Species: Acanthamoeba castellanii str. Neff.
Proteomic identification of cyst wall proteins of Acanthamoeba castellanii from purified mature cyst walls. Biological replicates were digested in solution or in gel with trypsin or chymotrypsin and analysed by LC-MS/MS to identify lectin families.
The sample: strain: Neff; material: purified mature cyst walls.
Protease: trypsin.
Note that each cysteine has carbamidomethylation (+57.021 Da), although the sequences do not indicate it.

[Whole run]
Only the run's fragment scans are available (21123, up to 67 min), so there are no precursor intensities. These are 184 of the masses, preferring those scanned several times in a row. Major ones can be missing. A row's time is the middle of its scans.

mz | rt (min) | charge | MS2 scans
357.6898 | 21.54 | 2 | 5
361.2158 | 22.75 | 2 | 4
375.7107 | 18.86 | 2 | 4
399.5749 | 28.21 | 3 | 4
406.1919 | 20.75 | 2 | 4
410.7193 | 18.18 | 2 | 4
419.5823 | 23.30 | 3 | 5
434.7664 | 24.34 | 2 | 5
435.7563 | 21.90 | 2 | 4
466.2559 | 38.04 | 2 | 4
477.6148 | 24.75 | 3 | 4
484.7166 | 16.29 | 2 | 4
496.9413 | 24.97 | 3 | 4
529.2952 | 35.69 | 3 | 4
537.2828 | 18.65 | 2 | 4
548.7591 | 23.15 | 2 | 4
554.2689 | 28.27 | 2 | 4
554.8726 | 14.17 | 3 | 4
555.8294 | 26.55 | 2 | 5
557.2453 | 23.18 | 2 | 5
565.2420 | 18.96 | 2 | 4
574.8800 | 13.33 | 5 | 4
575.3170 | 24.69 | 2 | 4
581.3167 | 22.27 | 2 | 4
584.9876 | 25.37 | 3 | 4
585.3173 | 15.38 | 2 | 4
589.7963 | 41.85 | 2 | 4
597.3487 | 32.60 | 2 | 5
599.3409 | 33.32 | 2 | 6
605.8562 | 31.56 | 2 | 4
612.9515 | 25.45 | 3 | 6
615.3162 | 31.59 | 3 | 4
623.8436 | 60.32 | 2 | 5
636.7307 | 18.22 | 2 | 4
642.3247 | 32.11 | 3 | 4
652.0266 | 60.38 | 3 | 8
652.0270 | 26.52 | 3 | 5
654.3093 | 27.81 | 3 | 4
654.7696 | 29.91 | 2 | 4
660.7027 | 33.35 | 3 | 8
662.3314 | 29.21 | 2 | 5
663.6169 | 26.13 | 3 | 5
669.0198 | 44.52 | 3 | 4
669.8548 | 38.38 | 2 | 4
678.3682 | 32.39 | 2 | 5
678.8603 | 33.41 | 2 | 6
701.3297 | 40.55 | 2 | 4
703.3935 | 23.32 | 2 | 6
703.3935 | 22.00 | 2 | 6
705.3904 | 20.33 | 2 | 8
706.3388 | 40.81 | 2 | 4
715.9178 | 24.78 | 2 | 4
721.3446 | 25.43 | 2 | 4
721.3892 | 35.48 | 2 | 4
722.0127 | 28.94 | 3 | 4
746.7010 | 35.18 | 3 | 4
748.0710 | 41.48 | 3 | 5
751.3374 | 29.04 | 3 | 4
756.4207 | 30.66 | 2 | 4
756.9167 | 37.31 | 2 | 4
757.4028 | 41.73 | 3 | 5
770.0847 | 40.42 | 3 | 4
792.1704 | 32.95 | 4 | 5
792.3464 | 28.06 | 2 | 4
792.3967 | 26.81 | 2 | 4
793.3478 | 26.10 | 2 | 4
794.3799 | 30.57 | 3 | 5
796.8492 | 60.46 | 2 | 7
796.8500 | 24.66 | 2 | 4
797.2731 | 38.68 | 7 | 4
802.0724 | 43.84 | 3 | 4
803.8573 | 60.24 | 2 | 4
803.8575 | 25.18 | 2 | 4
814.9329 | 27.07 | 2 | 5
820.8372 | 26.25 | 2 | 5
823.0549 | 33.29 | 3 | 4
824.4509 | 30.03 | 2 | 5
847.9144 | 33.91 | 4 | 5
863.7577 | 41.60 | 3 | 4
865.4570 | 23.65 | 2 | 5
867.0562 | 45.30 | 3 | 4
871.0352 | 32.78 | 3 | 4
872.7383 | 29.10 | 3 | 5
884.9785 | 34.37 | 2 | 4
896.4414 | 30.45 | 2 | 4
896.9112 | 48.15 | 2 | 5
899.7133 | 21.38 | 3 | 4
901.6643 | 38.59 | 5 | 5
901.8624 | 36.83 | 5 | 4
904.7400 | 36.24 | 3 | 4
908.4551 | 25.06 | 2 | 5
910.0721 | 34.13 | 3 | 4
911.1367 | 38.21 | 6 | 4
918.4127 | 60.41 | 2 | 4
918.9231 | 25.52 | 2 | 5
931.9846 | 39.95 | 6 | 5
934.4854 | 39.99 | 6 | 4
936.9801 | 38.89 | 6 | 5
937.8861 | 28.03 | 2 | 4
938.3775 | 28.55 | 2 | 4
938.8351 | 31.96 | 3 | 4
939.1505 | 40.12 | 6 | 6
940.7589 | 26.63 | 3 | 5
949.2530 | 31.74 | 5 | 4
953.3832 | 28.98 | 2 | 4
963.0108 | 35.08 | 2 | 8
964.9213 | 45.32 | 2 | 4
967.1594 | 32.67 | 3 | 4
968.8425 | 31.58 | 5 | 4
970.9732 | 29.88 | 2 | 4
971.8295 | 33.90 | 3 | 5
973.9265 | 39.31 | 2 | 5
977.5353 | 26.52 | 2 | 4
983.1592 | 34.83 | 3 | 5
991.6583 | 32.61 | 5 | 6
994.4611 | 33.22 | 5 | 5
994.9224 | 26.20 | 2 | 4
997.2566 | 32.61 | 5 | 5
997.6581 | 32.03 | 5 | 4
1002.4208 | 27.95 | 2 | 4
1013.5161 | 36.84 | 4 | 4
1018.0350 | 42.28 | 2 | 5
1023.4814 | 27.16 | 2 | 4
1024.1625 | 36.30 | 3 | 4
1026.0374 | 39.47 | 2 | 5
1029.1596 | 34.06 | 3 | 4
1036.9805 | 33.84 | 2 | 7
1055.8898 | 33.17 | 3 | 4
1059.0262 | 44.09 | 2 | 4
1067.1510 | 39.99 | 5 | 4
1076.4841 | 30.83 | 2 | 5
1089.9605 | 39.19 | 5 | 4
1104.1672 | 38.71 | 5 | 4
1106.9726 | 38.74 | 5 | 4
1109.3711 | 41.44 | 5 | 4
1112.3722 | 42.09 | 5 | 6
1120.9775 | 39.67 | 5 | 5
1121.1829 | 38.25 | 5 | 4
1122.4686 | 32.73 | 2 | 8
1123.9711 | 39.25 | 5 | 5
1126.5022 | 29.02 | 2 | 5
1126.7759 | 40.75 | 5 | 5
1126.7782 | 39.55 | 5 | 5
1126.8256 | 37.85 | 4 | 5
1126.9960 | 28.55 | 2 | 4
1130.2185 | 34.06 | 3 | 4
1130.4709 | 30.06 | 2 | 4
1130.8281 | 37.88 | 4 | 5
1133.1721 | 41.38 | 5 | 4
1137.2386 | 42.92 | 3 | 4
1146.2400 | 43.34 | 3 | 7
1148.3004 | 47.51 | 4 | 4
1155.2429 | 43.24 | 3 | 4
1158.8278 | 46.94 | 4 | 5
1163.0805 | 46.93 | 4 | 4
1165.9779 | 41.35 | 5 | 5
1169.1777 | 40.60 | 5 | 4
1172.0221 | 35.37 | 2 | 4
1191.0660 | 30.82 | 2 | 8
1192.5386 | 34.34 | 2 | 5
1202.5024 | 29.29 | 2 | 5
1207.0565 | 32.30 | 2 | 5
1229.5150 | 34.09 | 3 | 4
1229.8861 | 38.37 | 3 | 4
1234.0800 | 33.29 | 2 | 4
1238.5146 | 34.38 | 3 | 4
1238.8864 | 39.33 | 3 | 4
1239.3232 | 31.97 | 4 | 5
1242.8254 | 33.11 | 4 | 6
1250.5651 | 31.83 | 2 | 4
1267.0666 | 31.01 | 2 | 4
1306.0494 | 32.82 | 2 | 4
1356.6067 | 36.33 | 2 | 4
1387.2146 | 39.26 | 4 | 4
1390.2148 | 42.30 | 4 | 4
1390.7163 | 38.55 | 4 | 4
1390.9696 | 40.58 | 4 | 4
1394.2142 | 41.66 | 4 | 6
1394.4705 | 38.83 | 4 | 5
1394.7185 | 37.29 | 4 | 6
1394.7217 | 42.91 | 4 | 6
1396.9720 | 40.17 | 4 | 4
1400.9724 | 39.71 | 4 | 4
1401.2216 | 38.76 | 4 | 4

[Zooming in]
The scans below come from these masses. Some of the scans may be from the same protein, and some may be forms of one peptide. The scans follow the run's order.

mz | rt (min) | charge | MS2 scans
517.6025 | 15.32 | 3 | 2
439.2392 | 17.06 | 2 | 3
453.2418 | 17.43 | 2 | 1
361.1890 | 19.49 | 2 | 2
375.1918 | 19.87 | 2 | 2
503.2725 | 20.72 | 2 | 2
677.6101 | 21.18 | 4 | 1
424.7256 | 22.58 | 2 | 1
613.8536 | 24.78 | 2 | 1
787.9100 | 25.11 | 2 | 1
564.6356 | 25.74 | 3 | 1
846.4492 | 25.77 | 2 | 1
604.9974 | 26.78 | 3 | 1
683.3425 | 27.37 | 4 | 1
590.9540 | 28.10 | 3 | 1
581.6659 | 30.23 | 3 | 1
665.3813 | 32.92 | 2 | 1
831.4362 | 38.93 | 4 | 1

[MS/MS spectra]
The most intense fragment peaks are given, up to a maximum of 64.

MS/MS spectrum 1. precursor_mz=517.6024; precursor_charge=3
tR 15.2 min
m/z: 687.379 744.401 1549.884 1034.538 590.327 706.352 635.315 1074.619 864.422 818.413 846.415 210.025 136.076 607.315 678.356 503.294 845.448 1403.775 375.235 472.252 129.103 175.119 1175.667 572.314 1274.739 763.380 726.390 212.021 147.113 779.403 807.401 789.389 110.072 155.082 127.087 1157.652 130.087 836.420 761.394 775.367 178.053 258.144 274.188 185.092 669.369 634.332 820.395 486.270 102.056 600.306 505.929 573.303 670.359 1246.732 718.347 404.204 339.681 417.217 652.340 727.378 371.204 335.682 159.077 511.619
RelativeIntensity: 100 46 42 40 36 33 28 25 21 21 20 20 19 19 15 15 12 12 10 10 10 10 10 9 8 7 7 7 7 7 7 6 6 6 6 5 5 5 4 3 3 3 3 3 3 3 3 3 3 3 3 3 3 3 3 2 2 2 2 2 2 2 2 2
Proposed sequence: VRDTYATGPSQTVR 0.99
Source protein: Uncharacterized protein (ACA1_385620, L8H9C5)
Annotation:
127.087: internal GP-CO
136.076: immonium Y
155.082: internal GP
159.077: internal TG
175.119: y1
185.092: internal PS
274.188: y2
335.682: y6-NH3²⁺
371.204: b3
375.235: y3
404.204: b7²⁺
472.252: b4
486.270: y4-NH3
503.294: y4
572.314: y5-H2O
573.303: y5-NH3
590.327: y5
635.315: b5
669.369: y6-H2O
670.359: y6-NH3
678.356: a6
687.379: y6
706.352: b6
726.390: y7-H2O
727.378: y7-NH3
744.401: y7
779.403: a7
789.389: b7-H2O
807.401: b7
845.448: y8
846.415: b8-H2O
864.422: b8

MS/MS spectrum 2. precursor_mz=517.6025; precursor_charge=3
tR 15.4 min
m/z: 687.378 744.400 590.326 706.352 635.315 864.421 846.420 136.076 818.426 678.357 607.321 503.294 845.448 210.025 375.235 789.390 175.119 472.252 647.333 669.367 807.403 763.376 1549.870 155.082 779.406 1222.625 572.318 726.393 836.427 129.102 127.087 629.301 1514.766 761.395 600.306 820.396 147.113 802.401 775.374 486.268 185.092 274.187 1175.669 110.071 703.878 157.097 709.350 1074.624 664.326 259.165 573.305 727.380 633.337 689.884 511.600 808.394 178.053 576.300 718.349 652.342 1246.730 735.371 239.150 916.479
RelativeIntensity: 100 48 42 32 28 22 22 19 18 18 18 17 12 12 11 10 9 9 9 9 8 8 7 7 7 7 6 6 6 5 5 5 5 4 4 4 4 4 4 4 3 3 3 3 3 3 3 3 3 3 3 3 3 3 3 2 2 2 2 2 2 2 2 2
Same precursor as scan 1 and at about the same time. Recurring here: scan 1's y1, y2, y3, y4, y5, y6, y7 and y8.
Proposed sequence: VRDTYATGPSQTVR 0.99
Source protein: Uncharacterized protein (ACA1_385620, L8H9C5)
Annotation:
127.087: internal GP-CO
136.076: immonium Y
155.082: internal GP
157.097: internal PS-CO
175.119: y1
185.092: internal PS
239.150: b2-NH3
274.187: y2
375.235: y3
472.252: b4
486.268: y4-NH3
503.294: y4
511.600: prec-H2O³⁺
572.318: y5-H2O
573.305: y5-NH3
590.326: y5
607.321: a5
635.315: b5
669.367: y6-H2O
678.357: a6
687.378: y6
706.352: b6
726.393: y7-H2O
727.380: y7-NH3
744.400: y7
779.406: a7
789.390: b7-H2O
807.403: b7
836.427: a8
845.448: y8
864.421: b8
916.479: y9

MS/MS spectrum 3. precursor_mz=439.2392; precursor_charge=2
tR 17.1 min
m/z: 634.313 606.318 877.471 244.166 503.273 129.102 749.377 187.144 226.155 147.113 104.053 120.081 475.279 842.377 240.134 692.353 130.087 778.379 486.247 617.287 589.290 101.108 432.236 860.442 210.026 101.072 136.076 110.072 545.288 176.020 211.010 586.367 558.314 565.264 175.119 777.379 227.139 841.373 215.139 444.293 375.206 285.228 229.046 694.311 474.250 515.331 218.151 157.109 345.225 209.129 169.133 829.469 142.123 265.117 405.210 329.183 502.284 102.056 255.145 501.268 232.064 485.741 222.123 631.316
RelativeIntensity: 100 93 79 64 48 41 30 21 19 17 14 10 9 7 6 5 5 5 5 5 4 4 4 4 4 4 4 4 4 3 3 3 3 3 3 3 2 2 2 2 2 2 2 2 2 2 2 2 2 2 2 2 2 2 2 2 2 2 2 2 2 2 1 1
Proposed sequence: RGFAAMPK 0.75 / something else 0.25
Annotation:
101.108: immonium K
104.053: immonium M
120.081: immonium F
129.102: y1-H2O
130.087: y1-NH3
147.113: y1
226.155: y2-H2O
227.139: y2-NH3
244.166: y2
375.206: y3
432.236: b4
475.279: a5
486.247: b5-NH3
503.273: b5
606.318: a6
617.287: b6-NH3
634.313: b6
877.471: prec

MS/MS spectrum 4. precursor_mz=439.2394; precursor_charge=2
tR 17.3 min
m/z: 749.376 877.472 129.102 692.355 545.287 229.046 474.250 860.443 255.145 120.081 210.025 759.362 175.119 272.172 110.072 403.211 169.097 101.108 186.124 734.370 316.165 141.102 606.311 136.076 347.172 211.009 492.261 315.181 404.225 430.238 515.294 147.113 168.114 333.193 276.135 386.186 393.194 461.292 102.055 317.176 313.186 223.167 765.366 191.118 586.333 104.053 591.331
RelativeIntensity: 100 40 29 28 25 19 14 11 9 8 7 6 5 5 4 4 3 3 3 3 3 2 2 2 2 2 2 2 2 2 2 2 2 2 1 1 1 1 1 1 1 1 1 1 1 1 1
Proposed sequence: KGFAAMPR 0.99
Source protein: Uncharacterized protein (ACA1_385620, L8H9C5)
Annotation:
101.108: a1
104.053: immonium M
120.081: immonium F
168.114: b2-H2O
169.097: b2-NH3
175.119: y1
186.124: b2
255.145: y2-NH3
272.172: y2
276.135: internal GFA
315.181: b3-H2O
316.165: b3-NH3
333.193: b3
347.172: internal GFAA
386.186: y3-NH3
403.211: y3
404.225: b4
430.238: prec-H2O²⁺
474.250: y4
545.287: y5
606.311: b6
692.355: y6
749.376: y7
877.472: prec

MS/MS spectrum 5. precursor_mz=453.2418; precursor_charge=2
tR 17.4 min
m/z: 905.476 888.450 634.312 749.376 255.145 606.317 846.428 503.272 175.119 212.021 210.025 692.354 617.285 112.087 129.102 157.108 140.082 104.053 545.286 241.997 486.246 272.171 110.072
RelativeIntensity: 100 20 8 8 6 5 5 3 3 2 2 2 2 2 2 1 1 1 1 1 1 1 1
Proposed sequence: RGFAAMPR 0.99
Source protein: Uncharacterized protein (ACA1_385620, L8H9C5)
Annotation:
104.053: immonium M
112.087: immonium R-NH3
157.108: y1-H2O
175.119: y1
255.145: y2-NH3
272.171: y2
486.246: b5-NH3
503.272: b5
545.286: y5
606.317: a6
617.285: b6-NH3
634.312: b6
692.354: y6
749.376: y7
905.476: prec

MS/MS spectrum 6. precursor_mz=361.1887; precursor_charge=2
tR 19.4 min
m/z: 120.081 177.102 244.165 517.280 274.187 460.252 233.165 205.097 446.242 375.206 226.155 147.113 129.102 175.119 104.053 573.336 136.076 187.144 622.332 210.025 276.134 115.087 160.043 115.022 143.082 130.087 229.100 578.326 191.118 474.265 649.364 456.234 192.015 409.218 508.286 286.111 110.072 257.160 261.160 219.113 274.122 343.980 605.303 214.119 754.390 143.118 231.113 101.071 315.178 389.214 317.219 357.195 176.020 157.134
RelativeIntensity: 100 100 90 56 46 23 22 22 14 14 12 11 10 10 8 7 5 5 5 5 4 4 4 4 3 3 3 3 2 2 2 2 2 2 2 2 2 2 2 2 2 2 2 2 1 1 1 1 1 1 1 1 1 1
Proposed sequence: GFAAMPK 0.99
Source protein: Uncharacterized protein (ACA1_385620, L8H9C5)
Annotation:
104.053: immonium M
115.087: internal AA-CO
120.081: immonium F
129.102: y1-H2O
130.087: y1-NH3
143.082: internal AA
147.113: y1
177.102: a2
191.118: internal FA-CO
205.097: b2
219.113: internal FA
226.155: y2-H2O
229.100: internal MP
244.165: y2
274.122: internal AAM
276.134: b3
357.195: y3-H2O
375.206: y3
446.242: y4
517.280: y5

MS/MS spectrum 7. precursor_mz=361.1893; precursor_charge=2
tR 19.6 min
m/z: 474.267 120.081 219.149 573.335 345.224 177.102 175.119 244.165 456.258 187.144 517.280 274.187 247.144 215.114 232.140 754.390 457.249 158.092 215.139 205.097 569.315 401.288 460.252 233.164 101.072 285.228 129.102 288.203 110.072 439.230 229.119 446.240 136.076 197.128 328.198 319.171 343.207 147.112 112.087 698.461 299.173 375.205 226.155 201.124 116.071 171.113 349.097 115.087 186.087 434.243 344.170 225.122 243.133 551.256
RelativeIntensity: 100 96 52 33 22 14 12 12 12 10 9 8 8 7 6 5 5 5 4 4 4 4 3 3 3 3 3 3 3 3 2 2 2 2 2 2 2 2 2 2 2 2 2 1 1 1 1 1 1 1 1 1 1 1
The same precursor as scan 6 and at about the same time. Recurring here: that scan's b2, y1, y2, y3, y4 and y5.
Proposed sequence: GFAAMPK 0.98
Source protein: Uncharacterized protein (ACA1_385620, L8H9C5)
Annotation:
120.081: immonium F
129.102: y1-H2O
147.112: y1
177.102: a2
205.097: b2
215.114: y4-NH3²⁺
226.155: y2-H2O
244.165: y2
375.205: y3
446.240: y4
517.280: y5

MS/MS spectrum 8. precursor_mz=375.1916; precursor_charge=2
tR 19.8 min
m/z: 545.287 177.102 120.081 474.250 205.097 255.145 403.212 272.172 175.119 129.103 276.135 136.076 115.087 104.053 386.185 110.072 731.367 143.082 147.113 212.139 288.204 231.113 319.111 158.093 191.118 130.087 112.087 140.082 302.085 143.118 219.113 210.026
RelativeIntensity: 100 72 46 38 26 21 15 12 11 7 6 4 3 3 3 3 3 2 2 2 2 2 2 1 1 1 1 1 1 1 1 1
Relative to scan 4, this peptide measures about 128.10 Da lighter. Recurring here: that scan's y1, y2, y3, y4 and y5. Shifted by that mass: that scan's b3 to 205.097 (b2 here), b4 to 276.135 (b3 here).
Proposed sequence: GFAAMPR 0.99
Source protein: Uncharacterized protein (ACA1_385620, L8H9C5)
Annotation:
104.053: immonium M
112.087: immonium R-NH3
115.087: internal AA-CO
120.081: immonium F
143.082: internal AA
158.093: y1-NH3
175.119: y1
177.102: a2
191.118: internal FA-CO
205.097: b2
219.113: internal FA
255.145: y2-NH3
272.172: y2
276.135: b3
386.185: y3-NH3
403.212: y3
474.250: y4
545.287: y5

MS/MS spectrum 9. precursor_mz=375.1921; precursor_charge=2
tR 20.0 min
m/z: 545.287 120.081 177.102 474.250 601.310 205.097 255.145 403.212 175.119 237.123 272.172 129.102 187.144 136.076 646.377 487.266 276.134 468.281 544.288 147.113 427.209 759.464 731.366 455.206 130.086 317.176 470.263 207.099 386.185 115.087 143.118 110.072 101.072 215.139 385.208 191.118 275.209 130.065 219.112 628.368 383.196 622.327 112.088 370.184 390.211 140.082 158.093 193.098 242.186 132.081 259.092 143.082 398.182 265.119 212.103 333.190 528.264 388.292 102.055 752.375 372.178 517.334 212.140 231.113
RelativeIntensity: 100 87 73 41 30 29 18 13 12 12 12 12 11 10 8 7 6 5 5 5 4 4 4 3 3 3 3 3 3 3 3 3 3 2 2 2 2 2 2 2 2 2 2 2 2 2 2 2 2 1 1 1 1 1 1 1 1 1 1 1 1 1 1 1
The same precursor as scan 8 and at about the same time. Shared peaks include scan 8's b2, b3, y1, y2, y3, y4 and y5.
Proposed sequence: GFAAMPR 0.99
Source protein: Uncharacterized protein (ACA1_385620, L8H9C5)
Annotation:
112.088: immonium R-NH3
115.087: internal AA-CO
120.081: immonium F
143.082: internal AA
158.093: y1-NH3
175.119: y1
177.102: a2
191.118: internal FA-CO
205.097: b2
219.112: internal FA
255.145: y2-NH3
272.172: y2
276.134: b3
386.185: y3-NH3
403.212: y3
474.250: y4
528.264: y5-NH3
545.287: y5
Looks chimeric with: TYTLEELKK, 3+, precursor 375.54. Ions: y1 147.113, b2 265.119, y2 275.209, y3 388.292, y4 517.334, y5 646.377, y6 759.464

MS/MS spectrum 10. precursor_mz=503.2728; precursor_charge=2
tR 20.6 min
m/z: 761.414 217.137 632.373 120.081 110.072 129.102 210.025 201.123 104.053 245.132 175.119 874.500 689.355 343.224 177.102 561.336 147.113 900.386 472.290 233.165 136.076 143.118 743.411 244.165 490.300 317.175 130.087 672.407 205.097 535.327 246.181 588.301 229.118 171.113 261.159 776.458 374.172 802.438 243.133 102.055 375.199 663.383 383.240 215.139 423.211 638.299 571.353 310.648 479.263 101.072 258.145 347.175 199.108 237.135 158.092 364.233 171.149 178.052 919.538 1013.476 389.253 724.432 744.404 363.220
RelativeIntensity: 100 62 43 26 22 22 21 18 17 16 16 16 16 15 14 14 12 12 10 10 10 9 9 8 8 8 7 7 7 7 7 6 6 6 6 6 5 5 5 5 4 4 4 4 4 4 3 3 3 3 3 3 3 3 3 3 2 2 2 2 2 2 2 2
Proposed sequence: MLEAATTIR 0.99
Source protein: Vinculin (ACA1_232820, L8H0Z3)
Annotation:
102.055: immonium E
104.053: immonium M
158.092: y1-NH3
175.119: y1
215.139: internal TI
217.137: a2
243.133: internal LE
245.132: b2
374.172: b3
389.253: y3
472.290: y4-H2O
490.300: y4
561.336: y5
632.373: y6
743.411: y7-H2O
761.414: y7
874.500: y8
Looks chimeric with: ERHAGSFDIIHVK, 3+, precursor 503.60. Ions: y1 147.113, y2 246.181, y3 383.240, b3 423.211, b6 638.299, y6 724.432, b9 1013.476

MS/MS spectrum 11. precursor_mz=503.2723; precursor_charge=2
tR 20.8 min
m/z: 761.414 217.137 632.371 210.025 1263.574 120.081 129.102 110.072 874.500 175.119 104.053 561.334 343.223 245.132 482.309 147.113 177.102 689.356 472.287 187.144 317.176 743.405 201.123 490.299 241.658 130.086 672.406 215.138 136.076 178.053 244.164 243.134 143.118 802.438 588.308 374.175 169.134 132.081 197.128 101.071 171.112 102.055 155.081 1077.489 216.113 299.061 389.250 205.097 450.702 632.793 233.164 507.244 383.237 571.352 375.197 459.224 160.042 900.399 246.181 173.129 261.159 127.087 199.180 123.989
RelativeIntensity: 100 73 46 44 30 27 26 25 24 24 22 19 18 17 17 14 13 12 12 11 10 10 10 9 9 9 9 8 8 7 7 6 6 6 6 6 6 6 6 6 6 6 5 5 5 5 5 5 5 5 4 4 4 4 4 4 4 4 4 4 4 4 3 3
The same precursor as scan 10 and at about the same time. Recurring here: that scan's b3, y1, y3, y4, y5, y6, y7 and y8.
Proposed sequence: MLEAATTIR 0.99
Source protein: Vinculin (ACA1_232820, L8H0Z3)
Annotation:
102.055: immonium E
104.053: immonium M
175.119: y1
187.144: internal TI-CO
197.128: internal TI-H2O
215.138: internal TI
217.137: a2
243.134: internal LE
245.132: b2
374.175: b3
389.250: y3
472.287: y4-H2O
490.299: y4
561.334: y5
632.371: y6
743.405: y7-H2O
761.414: y7
874.500: y8

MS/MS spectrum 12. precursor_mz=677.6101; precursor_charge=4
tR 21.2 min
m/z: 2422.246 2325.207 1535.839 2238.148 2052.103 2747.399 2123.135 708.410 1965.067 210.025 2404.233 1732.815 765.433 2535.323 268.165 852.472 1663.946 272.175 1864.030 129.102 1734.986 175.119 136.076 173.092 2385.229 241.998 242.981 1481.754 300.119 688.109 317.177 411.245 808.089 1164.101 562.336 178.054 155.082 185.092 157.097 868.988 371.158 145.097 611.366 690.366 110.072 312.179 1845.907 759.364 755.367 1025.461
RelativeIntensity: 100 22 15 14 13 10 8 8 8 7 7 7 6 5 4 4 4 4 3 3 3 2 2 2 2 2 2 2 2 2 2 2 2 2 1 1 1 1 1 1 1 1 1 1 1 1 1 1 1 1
Proposed sequence: ATLPSDASTEAKPNRPLSPHVSIYR 0.99
Source protein: Succinate dehydrogenase, cytochrome b556 subunit protein (ACA1_206000, L8H7J9)
Annotation:
110.072: immonium H
136.076: immonium Y
145.097: a2
155.082: b2-H2O
157.097: internal PS-CO
173.092: b2
175.119: y1
185.092: internal PS
268.165: b3-H2O
300.119: internal PSD
371.158: internal PSDA
808.089: y22³⁺
1535.839: y13
1663.946: y14
1734.986: y15
1864.030: y16
1965.067: y17
2052.103: y18
2123.135: y19
2238.148: y20
2325.207: y21
2404.233: y22-H2O
2422.246: y22
2535.323: y23

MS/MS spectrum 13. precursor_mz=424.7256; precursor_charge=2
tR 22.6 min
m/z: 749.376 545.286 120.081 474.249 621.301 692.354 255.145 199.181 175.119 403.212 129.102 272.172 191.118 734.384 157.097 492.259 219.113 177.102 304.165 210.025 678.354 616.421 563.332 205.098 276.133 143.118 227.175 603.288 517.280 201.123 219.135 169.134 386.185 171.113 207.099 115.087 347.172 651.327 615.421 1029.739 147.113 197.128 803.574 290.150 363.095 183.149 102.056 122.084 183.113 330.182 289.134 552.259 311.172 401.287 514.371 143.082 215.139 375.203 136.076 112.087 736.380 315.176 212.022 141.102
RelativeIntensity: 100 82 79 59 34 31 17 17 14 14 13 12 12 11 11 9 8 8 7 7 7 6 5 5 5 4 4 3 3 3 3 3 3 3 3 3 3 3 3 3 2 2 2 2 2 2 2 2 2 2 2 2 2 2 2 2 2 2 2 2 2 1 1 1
Relative to scan 9, this peptide measures about 99.07 Da heavier. Shared peaks include that scan's y1, y2, y3, y4 and y5. Shifted by that mass: scan 9's b2 to 304.165 (b3 here), b3 to 375.203 (b4 here).
Proposed sequence: VGFAAMPR 0.99
Source protein: Uncharacterized protein (ACA1_385620, L8H9C5)
Annotation:
112.087: immonium R-NH3
115.087: internal AA-CO
120.081: immonium F
129.102: a2
143.082: internal AA
157.097: b2
175.119: y1
177.102: internal GF-CO
191.118: internal FA-CO
205.098: internal GF
219.113: internal FA
255.145: y2-NH3
272.172: y2
276.133: internal GFA
290.150: internal FAA
304.165: b3
347.172: internal GFAA
375.203: b4
386.185: y3-NH3
403.212: y3
474.249: y4
545.286: y5
692.354: y6
749.376: y7

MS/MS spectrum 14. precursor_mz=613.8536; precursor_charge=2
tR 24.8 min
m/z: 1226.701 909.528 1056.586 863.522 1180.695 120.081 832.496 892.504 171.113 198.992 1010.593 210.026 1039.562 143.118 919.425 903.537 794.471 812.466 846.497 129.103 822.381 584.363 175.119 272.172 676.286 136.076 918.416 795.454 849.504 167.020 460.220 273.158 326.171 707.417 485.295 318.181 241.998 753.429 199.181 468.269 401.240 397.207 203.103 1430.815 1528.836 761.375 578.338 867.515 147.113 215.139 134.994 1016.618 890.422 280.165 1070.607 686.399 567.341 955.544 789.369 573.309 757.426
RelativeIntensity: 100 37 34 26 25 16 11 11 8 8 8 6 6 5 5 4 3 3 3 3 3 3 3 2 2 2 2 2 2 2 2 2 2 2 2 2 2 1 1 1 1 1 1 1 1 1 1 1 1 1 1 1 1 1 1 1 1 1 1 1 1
Proposed sequence: no peptide assigned

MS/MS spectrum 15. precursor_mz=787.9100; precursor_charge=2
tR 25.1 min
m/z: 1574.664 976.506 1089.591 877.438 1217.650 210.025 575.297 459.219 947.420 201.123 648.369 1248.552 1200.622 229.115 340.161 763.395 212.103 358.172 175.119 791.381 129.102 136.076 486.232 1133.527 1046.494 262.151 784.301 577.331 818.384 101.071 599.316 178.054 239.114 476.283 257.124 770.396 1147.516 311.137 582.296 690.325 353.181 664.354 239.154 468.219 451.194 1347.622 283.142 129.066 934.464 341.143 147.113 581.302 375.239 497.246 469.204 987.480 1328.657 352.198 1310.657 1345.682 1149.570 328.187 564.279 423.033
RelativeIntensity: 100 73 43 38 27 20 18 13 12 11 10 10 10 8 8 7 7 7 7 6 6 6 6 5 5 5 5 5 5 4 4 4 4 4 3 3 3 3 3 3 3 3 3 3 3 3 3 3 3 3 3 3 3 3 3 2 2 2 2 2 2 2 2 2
Proposed sequence: GATQQIVNDATTLSR 0.99
Source protein: Vinculin (ACA1_232820, L8H0Z3)
Annotation:
101.071: a2
129.066: b2
175.119: y1
201.123: internal LS
212.103: b3-H2O
257.124: internal QQ
262.151: y2
340.161: b4-H2O
341.143: b4-NH3
358.172: b4
375.239: y3
468.219: b5-H2O
469.204: b5-NH3
476.283: y4
486.232: b5
577.331: y5
581.302: b6-H2O
599.316: b6
648.369: y6
664.354: y12-H2O²⁺
763.395: y7
877.438: y8
976.506: y9
1089.591: y10
1200.622: y11-NH3
1217.650: y11

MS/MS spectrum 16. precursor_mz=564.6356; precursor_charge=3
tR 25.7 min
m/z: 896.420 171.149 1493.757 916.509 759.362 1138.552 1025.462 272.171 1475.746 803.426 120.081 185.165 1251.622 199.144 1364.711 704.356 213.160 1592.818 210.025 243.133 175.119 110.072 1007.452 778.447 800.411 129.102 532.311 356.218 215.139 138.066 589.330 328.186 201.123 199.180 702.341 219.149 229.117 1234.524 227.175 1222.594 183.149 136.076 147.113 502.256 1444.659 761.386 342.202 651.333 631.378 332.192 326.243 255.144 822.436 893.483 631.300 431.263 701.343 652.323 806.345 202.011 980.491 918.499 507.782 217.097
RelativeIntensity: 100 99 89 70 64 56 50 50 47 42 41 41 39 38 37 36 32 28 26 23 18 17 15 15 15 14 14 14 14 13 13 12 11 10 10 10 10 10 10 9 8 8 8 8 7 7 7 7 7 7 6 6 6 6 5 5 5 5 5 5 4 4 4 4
Proposed sequence: VVELLLEHGAETEPR 0.99
Source protein: Ankyrin repeat-containing protein (ACA1_339230, L8HBZ6)
Annotation:
110.072: immonium H
171.149: a2
175.119: y1
199.144: b2
199.180: internal LL-CO
201.123: internal VE-CO
215.139: internal EL-CO
227.175: internal LL
229.117: internal VE
243.133: internal EL
255.144: y2-NH3
272.171: y2
328.186: b3
342.202: internal VEL
356.218: internal ELL
502.256: y4
631.300: y5
702.341: y6
759.362: y7
896.420: y8
1007.452: y9-H2O
1025.462: y9
1138.552: y10
1251.622: y11
1364.711: y12
1475.746: y13-H2O
1493.757: y13
1592.818: y14

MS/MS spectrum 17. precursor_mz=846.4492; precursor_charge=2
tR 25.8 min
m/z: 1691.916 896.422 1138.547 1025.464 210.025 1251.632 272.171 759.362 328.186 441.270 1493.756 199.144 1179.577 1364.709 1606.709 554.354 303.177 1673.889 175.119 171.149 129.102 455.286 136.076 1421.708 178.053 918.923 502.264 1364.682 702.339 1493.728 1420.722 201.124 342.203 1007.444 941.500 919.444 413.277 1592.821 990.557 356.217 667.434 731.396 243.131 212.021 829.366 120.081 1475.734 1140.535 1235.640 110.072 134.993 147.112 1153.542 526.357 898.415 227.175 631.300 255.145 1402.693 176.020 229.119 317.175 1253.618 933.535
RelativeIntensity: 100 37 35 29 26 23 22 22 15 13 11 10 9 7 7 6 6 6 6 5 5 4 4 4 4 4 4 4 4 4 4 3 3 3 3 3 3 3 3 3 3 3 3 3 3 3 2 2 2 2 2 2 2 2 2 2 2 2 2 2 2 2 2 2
Same neutral mass as scan 16, at another charge and at about the same time. Recurring here: scan 16's y7, y8, y9, y10, y11, y12, y13 and y14.
Proposed sequence: VVELLLEHGAETEPR 0.99
Source protein: Ankyrin repeat-containing protein (ACA1_339230, L8HBZ6)
Annotation:
110.072: immonium H
171.149: a2
175.119: y1
199.144: b2
201.124: internal VE-CO
227.175: internal LL
229.119: internal VE
243.131: internal EL
255.145: y2-NH3
272.171: y2
328.186: b3
342.203: internal VEL
356.217: internal ELL
413.277: a4
441.270: b4
455.286: internal VELL
502.264: y4
526.357: a5
554.354: b5
631.300: y5
667.434: b6
702.339: y6
759.362: y7
896.422: y8
933.535: b8
990.557: b9
1007.444: y9-H2O
1025.464: y9
1138.547: y10
1251.632: y11
1364.709: y12
1420.722: b13
1475.734: y13-H2O
1493.756: y13
1592.821: y14

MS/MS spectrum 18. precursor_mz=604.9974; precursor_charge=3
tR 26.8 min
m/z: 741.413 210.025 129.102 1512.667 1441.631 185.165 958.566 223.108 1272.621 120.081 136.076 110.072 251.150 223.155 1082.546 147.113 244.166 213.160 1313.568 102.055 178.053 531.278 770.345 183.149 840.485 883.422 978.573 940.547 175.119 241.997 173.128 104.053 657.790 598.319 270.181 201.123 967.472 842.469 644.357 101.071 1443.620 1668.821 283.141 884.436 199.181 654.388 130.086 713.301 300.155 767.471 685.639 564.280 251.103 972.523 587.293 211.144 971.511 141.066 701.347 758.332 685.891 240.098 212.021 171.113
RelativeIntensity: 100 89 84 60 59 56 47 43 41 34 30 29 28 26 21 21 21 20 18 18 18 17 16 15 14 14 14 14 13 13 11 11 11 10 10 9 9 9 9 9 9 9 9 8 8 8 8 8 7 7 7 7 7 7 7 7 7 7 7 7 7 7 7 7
Proposed sequence: LVSLKPSDMTPLSEAPK 0.99
Source protein: Coronin (ACA1_369320, L8GYZ1)
Annotation:
102.055: immonium E
104.053: immonium M
129.102: y1-H2O
130.086: y1-NH3
147.113: y1
185.165: a2
213.160: b2
244.166: y2
531.278: y5
644.357: y6
741.413: y7
840.485: b8
842.469: y8
971.511: b9
972.523: b9 isotope
1272.621: y12

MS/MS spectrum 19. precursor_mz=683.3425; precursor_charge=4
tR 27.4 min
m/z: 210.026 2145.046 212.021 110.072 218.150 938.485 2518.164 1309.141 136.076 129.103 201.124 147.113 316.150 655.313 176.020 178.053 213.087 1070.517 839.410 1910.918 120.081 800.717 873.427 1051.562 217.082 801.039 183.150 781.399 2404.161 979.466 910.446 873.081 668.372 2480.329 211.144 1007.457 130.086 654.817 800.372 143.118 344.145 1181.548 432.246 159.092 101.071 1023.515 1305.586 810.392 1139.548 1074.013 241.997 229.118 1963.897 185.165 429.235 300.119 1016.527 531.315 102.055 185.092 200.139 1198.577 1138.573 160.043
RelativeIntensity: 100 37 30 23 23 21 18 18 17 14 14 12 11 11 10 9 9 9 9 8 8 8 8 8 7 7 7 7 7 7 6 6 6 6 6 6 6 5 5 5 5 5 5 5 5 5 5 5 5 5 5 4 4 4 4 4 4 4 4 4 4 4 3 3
Proposed sequence: LPDSATPHDVTFHIQGDMVHVVDAK picked at isotope +1 0.90
Source protein: Eukaryotic translation initiation factor 3 subunit L (ACA1_139830, L8GIZ4)
Annotation:
101.071: immonium Q
110.072: immonium H
120.081: immonium F
129.103: y1-H2O
130.086: y1-NH3
147.113: y1
183.150: a2
200.139: y2-H2O
201.124: y2-NH3
211.144: b2
218.150: y2
300.119: internal PDS
316.150: y3-NH3
432.246: y4
531.315: y5
654.817: y24⁴⁺
668.372: y6
910.446: prec³⁺
1070.517: y10
1181.548: y11-NH3
1198.577: y11
1910.918: y17
2145.046: y19
2404.161: y22

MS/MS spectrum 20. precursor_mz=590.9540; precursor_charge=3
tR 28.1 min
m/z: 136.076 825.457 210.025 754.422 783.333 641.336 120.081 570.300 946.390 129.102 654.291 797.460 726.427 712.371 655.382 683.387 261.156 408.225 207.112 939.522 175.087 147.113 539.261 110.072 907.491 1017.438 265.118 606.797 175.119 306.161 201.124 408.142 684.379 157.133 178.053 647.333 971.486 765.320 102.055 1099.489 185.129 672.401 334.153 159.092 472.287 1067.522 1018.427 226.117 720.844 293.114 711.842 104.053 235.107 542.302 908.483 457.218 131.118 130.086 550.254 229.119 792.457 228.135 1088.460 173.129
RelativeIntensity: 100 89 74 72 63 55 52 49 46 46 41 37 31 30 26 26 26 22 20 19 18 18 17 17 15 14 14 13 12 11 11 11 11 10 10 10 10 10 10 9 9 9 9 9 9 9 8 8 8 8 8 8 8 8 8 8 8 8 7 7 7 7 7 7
Proposed sequence: INRGELAAYEDMFNK 0.99
Source protein: Eukaryotic translation initiation factor 3 subunit L (ACA1_139830, L8GIZ4)
Annotation:
102.055: immonium E
104.053: immonium M
120.081: immonium F
129.102: y1-H2O
130.086: y1-NH3
136.076: immonium Y
147.113: y1
157.133: internal LA-CO
185.129: internal LA
207.112: internal AY-CO
228.135: b2
235.107: internal AY
261.156: y2
265.118: internal YE-CO
293.114: internal YE
408.142: internal YED
408.225: y3
457.218: internal NRGE
539.261: y4
542.302: a5
570.300: b5
654.291: y5
683.387: b6
726.427: a7
754.422: b7
765.320: y6-H2O
783.333: y6
797.460: a8
825.457: b8
946.390: y7
971.486: b9-NH3
1017.438: y8
1088.460: y9

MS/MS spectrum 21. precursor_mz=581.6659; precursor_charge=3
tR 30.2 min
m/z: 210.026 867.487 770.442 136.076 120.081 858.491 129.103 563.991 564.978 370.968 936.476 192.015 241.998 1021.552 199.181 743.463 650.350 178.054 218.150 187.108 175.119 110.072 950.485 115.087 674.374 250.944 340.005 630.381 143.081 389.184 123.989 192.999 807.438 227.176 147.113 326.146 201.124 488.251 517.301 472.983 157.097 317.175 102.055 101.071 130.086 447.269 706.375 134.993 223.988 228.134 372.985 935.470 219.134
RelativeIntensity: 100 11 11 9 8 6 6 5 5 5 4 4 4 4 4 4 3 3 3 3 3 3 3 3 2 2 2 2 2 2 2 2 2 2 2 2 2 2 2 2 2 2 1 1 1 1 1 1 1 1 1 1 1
Proposed sequence: NPHILTLSPPLNIDAK 0.75 / something else 0.25
Source protein: Hydroxysteroid dehydrogenase-like protein 2 (ACA1_290620, L8HJ91), if the peptide is right
Annotation:
110.072: immonium H
129.103: y1-H2O
130.086: y1-NH3
147.113: y1
201.124: y2-NH3
218.150: y2
770.442: y7
858.491: b8-H2O
867.487: y8

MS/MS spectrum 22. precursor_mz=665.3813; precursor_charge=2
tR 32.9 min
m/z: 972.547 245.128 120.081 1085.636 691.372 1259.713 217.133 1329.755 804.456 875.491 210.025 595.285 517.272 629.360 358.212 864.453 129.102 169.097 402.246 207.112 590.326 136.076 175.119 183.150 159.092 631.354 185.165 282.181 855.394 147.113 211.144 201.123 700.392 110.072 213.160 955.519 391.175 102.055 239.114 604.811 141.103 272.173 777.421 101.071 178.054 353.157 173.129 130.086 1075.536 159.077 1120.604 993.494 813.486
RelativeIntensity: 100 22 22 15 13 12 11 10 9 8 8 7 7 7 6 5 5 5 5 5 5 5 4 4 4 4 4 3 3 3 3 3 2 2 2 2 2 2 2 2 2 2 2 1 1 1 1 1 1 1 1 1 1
Proposed sequence: FPLPALTSITNR 0.98
Source protein: Succinate dehydrogenase, cytochrome b556 subunit protein (ACA1_206000, L8H7J9)
Annotation:
120.081: immonium F
141.103: internal PA-CO
169.097: internal PA
173.129: internal SI-CO
175.119: y1
183.150: internal PL-CO
201.123: internal SI
211.144: internal PL
217.133: a2
245.128: b2
282.181: internal LPA
358.212: b3
590.326: y5
691.372: y6
804.456: y7
875.491: y8
955.519: y9-NH3
972.547: y9
1085.636: y10
1329.755: prec

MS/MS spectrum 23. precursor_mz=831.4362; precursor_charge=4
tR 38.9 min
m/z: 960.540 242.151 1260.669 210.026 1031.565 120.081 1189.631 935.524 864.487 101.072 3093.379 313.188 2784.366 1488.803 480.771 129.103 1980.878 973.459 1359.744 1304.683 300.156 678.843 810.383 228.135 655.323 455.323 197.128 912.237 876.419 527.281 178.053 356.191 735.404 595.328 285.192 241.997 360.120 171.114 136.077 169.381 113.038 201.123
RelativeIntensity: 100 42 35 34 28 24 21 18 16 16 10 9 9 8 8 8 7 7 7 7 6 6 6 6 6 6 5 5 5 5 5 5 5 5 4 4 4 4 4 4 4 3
Proposed sequence: GALADVDSSFKEFLQQVQVASAAPTSASELKK 0.90
Source protein: Vinculin (ACA1_232820, L8H0Z3)
Annotation:
101.072: a2
120.081: immonium F
129.103: y1-H2O
171.114: internal VA
228.135: internal QV
242.151: b3
285.192: a4
300.156: internal LAD
313.188: b4
356.191: internal QQV
480.771: y9²⁺
527.281: b6
595.328: y12²⁺
735.404: y15-H2O²⁺
960.540: y9
1031.565: y10
1189.631: y12
1260.669: y13
1359.744: y14

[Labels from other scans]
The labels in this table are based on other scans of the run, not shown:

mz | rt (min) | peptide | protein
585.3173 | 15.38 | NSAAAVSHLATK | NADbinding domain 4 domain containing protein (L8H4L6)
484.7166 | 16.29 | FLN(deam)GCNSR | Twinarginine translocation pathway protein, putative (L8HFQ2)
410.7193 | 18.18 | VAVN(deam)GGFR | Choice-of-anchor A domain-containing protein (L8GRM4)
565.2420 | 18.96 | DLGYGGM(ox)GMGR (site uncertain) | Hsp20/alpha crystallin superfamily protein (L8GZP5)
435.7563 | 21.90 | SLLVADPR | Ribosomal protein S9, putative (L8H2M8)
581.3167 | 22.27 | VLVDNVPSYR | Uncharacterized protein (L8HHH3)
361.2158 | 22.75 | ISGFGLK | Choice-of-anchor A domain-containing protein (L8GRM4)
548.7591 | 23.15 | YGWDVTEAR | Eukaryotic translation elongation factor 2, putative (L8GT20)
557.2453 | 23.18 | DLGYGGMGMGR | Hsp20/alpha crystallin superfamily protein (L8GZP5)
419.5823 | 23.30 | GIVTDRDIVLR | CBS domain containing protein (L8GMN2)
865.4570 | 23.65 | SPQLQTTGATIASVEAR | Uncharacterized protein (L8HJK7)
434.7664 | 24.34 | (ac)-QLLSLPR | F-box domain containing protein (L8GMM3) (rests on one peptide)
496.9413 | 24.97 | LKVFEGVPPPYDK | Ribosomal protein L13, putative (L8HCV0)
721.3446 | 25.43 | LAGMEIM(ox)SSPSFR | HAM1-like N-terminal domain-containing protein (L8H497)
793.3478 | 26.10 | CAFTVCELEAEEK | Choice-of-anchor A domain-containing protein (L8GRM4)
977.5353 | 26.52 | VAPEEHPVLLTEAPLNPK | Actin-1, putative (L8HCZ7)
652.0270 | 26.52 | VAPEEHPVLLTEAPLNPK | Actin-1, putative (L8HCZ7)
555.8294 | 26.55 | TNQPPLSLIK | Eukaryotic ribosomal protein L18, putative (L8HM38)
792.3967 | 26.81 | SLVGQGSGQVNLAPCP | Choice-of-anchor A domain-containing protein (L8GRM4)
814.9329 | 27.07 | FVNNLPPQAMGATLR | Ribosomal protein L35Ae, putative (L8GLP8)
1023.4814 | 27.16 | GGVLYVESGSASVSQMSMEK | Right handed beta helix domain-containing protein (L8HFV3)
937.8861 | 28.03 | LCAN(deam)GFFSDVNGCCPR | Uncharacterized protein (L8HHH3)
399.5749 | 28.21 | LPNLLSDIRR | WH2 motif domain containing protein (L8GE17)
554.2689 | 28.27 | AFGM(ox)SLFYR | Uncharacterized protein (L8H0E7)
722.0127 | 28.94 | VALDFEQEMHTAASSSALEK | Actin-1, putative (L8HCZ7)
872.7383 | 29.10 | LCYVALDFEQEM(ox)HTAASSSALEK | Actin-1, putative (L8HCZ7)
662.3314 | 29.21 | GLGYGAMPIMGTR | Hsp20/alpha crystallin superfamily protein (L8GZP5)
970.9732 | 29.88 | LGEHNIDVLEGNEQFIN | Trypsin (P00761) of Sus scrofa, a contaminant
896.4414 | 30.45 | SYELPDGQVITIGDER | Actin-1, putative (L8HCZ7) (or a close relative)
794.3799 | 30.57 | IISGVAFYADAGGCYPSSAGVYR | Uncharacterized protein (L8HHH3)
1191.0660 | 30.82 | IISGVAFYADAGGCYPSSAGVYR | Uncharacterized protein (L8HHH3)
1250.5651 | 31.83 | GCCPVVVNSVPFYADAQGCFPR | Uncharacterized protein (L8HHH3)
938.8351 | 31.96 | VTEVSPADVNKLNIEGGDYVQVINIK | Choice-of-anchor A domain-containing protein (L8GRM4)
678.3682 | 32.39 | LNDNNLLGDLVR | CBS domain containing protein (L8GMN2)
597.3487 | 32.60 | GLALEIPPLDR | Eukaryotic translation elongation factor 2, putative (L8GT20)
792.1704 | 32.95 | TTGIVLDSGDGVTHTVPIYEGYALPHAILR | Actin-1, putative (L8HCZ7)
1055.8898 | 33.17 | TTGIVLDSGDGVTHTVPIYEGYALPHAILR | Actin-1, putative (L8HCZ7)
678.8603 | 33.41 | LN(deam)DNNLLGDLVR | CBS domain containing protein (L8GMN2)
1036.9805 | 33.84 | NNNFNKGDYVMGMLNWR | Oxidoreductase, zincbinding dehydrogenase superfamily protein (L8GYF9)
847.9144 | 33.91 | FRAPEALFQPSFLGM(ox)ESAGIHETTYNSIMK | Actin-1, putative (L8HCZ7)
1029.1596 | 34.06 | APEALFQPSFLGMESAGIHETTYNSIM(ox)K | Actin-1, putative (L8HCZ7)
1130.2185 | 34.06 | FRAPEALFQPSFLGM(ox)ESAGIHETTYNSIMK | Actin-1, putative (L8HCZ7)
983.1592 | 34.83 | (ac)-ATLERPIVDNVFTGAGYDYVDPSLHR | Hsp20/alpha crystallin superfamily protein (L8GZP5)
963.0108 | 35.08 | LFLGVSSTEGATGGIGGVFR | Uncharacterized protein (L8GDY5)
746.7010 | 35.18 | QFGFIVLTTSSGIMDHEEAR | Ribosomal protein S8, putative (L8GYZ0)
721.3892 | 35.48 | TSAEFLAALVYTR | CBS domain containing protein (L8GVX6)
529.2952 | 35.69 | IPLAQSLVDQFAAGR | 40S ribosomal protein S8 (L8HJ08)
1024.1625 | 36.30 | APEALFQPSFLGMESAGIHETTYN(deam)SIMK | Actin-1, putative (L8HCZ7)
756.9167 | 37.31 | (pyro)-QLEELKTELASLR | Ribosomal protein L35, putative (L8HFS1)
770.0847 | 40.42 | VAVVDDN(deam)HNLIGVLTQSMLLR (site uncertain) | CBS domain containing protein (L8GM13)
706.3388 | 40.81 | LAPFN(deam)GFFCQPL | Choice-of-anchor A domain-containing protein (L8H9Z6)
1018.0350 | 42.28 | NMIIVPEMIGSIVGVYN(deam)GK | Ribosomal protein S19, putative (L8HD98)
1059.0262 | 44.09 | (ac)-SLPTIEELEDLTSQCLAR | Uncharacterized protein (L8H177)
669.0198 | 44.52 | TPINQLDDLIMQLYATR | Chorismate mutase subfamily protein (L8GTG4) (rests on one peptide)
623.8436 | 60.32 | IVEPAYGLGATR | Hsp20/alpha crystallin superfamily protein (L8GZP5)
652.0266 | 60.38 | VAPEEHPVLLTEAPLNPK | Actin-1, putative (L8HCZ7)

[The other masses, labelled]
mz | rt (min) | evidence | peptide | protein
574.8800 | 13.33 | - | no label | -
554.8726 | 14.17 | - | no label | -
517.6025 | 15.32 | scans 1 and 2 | VRDTYATGPSQTVR | Uncharacterized protein (L8H9C5)
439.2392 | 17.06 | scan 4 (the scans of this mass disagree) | KGFAAMPR | Uncharacterized protein (L8H9C5)
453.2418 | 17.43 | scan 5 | RGFAAMPR | Uncharacterized protein (L8H9C5)
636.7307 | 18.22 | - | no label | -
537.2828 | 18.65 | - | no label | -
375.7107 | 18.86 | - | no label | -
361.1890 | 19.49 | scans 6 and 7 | GFAAMPK | Uncharacterized protein (L8H9C5)
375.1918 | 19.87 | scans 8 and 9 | GFAAMPR | Uncharacterized protein (L8H9C5)
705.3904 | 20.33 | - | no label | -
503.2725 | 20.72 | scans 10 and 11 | MLEAATTIR | Vinculin (L8H0Z3)
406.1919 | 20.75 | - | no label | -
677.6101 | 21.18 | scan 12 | ATLPSDASTEAKPNRPLSPHVSIYR | Succinate dehydrogenase, cytochrome b556 subunit protein (L8H7J9)
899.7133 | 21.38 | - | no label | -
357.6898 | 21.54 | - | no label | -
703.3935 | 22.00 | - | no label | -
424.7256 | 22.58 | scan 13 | VGFAAMPR | Uncharacterized protein (L8H9C5)
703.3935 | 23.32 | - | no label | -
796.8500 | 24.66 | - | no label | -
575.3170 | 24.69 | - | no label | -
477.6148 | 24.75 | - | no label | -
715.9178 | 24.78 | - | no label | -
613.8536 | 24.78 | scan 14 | no label | -
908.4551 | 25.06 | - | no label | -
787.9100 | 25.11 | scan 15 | GATQQIVNDATTLSR | Vinculin (L8H0Z3)
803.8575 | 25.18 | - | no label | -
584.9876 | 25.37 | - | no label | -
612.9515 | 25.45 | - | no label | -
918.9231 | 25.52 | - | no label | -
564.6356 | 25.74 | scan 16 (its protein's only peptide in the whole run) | VVELLLEHGAETEPR | Ankyrin repeat-containing protein (L8HBZ6) (rests on one peptide)
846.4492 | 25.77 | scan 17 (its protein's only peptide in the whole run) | VVELLLEHGAETEPR | Ankyrin repeat-containing protein (L8HBZ6) (rests on one peptide)
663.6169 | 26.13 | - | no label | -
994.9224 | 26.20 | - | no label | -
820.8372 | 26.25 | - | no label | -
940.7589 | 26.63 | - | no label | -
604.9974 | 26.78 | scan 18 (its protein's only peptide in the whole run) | LVSLKPSDMTPLSEAPK | Coronin (L8GYZ1) (rests on one peptide)
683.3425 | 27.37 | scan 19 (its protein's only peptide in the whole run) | LPDSATPHDVTFHIQGDMVHVVDAK picked at isotope +1 | Eukaryotic translation initiation factor 3 subunit L (L8GIZ4) (rests on one peptide)
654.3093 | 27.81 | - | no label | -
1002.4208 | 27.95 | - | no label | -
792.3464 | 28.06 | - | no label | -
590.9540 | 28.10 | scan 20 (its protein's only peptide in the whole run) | INRGELAAYEDMFNK | Eukaryotic translation initiation factor 3 subunit L (L8GIZ4) (rests on one peptide)
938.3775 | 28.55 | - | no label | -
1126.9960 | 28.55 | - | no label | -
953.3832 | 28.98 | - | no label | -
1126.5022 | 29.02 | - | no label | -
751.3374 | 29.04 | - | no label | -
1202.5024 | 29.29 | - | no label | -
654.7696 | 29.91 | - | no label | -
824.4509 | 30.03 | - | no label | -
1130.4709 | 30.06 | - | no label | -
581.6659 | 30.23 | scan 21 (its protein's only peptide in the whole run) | NPHILTLSPPLNIDAK (uncertain) | Hydroxysteroid dehydrogenase-like protein 2 (L8HJ91), if the peptide is right (rests on one peptide)
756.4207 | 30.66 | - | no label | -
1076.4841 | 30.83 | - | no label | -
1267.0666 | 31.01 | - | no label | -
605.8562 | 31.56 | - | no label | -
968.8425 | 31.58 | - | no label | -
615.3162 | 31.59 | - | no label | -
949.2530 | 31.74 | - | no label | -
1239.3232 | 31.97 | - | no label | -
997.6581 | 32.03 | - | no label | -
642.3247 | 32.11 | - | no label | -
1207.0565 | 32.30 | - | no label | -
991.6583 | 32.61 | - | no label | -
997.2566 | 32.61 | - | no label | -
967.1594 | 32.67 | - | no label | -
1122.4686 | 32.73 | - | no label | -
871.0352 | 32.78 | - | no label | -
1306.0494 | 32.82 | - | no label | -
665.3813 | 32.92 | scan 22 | FPLPALTSITNR | Succinate dehydrogenase, cytochrome b556 subunit protein (L8H7J9)
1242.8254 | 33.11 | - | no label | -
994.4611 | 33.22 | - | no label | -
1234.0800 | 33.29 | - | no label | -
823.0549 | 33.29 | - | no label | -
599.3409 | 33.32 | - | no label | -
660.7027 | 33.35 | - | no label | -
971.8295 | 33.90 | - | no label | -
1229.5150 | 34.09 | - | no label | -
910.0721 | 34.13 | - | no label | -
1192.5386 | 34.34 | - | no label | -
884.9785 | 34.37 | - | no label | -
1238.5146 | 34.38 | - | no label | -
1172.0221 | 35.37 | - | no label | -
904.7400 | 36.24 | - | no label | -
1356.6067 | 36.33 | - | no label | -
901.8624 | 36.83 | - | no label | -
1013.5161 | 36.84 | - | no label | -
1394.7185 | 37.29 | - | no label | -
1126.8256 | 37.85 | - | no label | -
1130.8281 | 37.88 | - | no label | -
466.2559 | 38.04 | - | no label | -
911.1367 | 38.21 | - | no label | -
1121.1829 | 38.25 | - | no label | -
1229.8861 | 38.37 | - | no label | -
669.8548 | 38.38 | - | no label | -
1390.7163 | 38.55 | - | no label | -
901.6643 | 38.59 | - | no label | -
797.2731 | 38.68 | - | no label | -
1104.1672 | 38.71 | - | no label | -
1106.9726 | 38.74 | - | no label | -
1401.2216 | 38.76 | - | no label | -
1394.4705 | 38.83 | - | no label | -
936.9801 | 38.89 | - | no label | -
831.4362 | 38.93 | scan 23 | GALADVDSSFKEFLQQVQVASAAPTSASELKK | Vinculin (L8H0Z3)
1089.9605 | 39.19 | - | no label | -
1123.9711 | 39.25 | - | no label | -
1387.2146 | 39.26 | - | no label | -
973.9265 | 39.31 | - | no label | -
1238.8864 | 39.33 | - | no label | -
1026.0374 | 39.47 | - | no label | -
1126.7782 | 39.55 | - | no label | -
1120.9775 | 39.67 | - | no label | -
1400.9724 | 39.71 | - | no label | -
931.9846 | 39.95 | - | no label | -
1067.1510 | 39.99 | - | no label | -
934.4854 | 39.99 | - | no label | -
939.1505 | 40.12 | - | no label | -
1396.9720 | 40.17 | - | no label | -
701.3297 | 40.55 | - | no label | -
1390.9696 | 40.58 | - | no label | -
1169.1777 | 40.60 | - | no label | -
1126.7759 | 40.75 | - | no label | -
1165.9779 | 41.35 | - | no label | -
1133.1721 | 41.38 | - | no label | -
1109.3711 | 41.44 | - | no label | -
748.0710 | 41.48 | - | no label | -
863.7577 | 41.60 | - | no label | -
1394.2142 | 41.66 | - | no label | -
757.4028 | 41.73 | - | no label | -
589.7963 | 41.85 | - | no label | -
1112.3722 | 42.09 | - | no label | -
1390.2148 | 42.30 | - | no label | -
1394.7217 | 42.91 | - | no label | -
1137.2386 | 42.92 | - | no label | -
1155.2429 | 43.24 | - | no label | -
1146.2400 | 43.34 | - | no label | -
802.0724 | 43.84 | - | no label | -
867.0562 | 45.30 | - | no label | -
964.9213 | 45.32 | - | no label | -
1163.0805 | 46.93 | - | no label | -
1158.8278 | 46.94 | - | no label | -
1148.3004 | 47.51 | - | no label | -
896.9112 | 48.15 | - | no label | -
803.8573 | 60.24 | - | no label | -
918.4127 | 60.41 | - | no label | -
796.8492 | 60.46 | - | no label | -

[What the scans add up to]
- Scans 1, 2, 4, 5, 6, 7, 8, 9 and 13: 6 peptides of Uncharacterized protein (ACA1_385620, L8H9C5). These scans cover residues 37-43, 150-157, 218-231, 271-278 and 322-329 of its 382 residues.
- Scans 10, 11, 15 and 23: 3 peptides of Vinculin (ACA1_232820, L8H0Z3). These scans cover residues 74-97 and 1287-1318 of its 1761 residues.
- Scans 12 and 22: 2 peptides of Succinate dehydrogenase, cytochrome b556 subunit protein (ACA1_206000, L8H7J9). These scans cover residues 38-74 of its 172 residues.
- Scans 19 and 20: 2 peptides of Eukaryotic translation initiation factor 3 subunit L (ACA1_139830, L8GIZ4). These scans cover residues 340-354 and 462-486 of its 515 residues.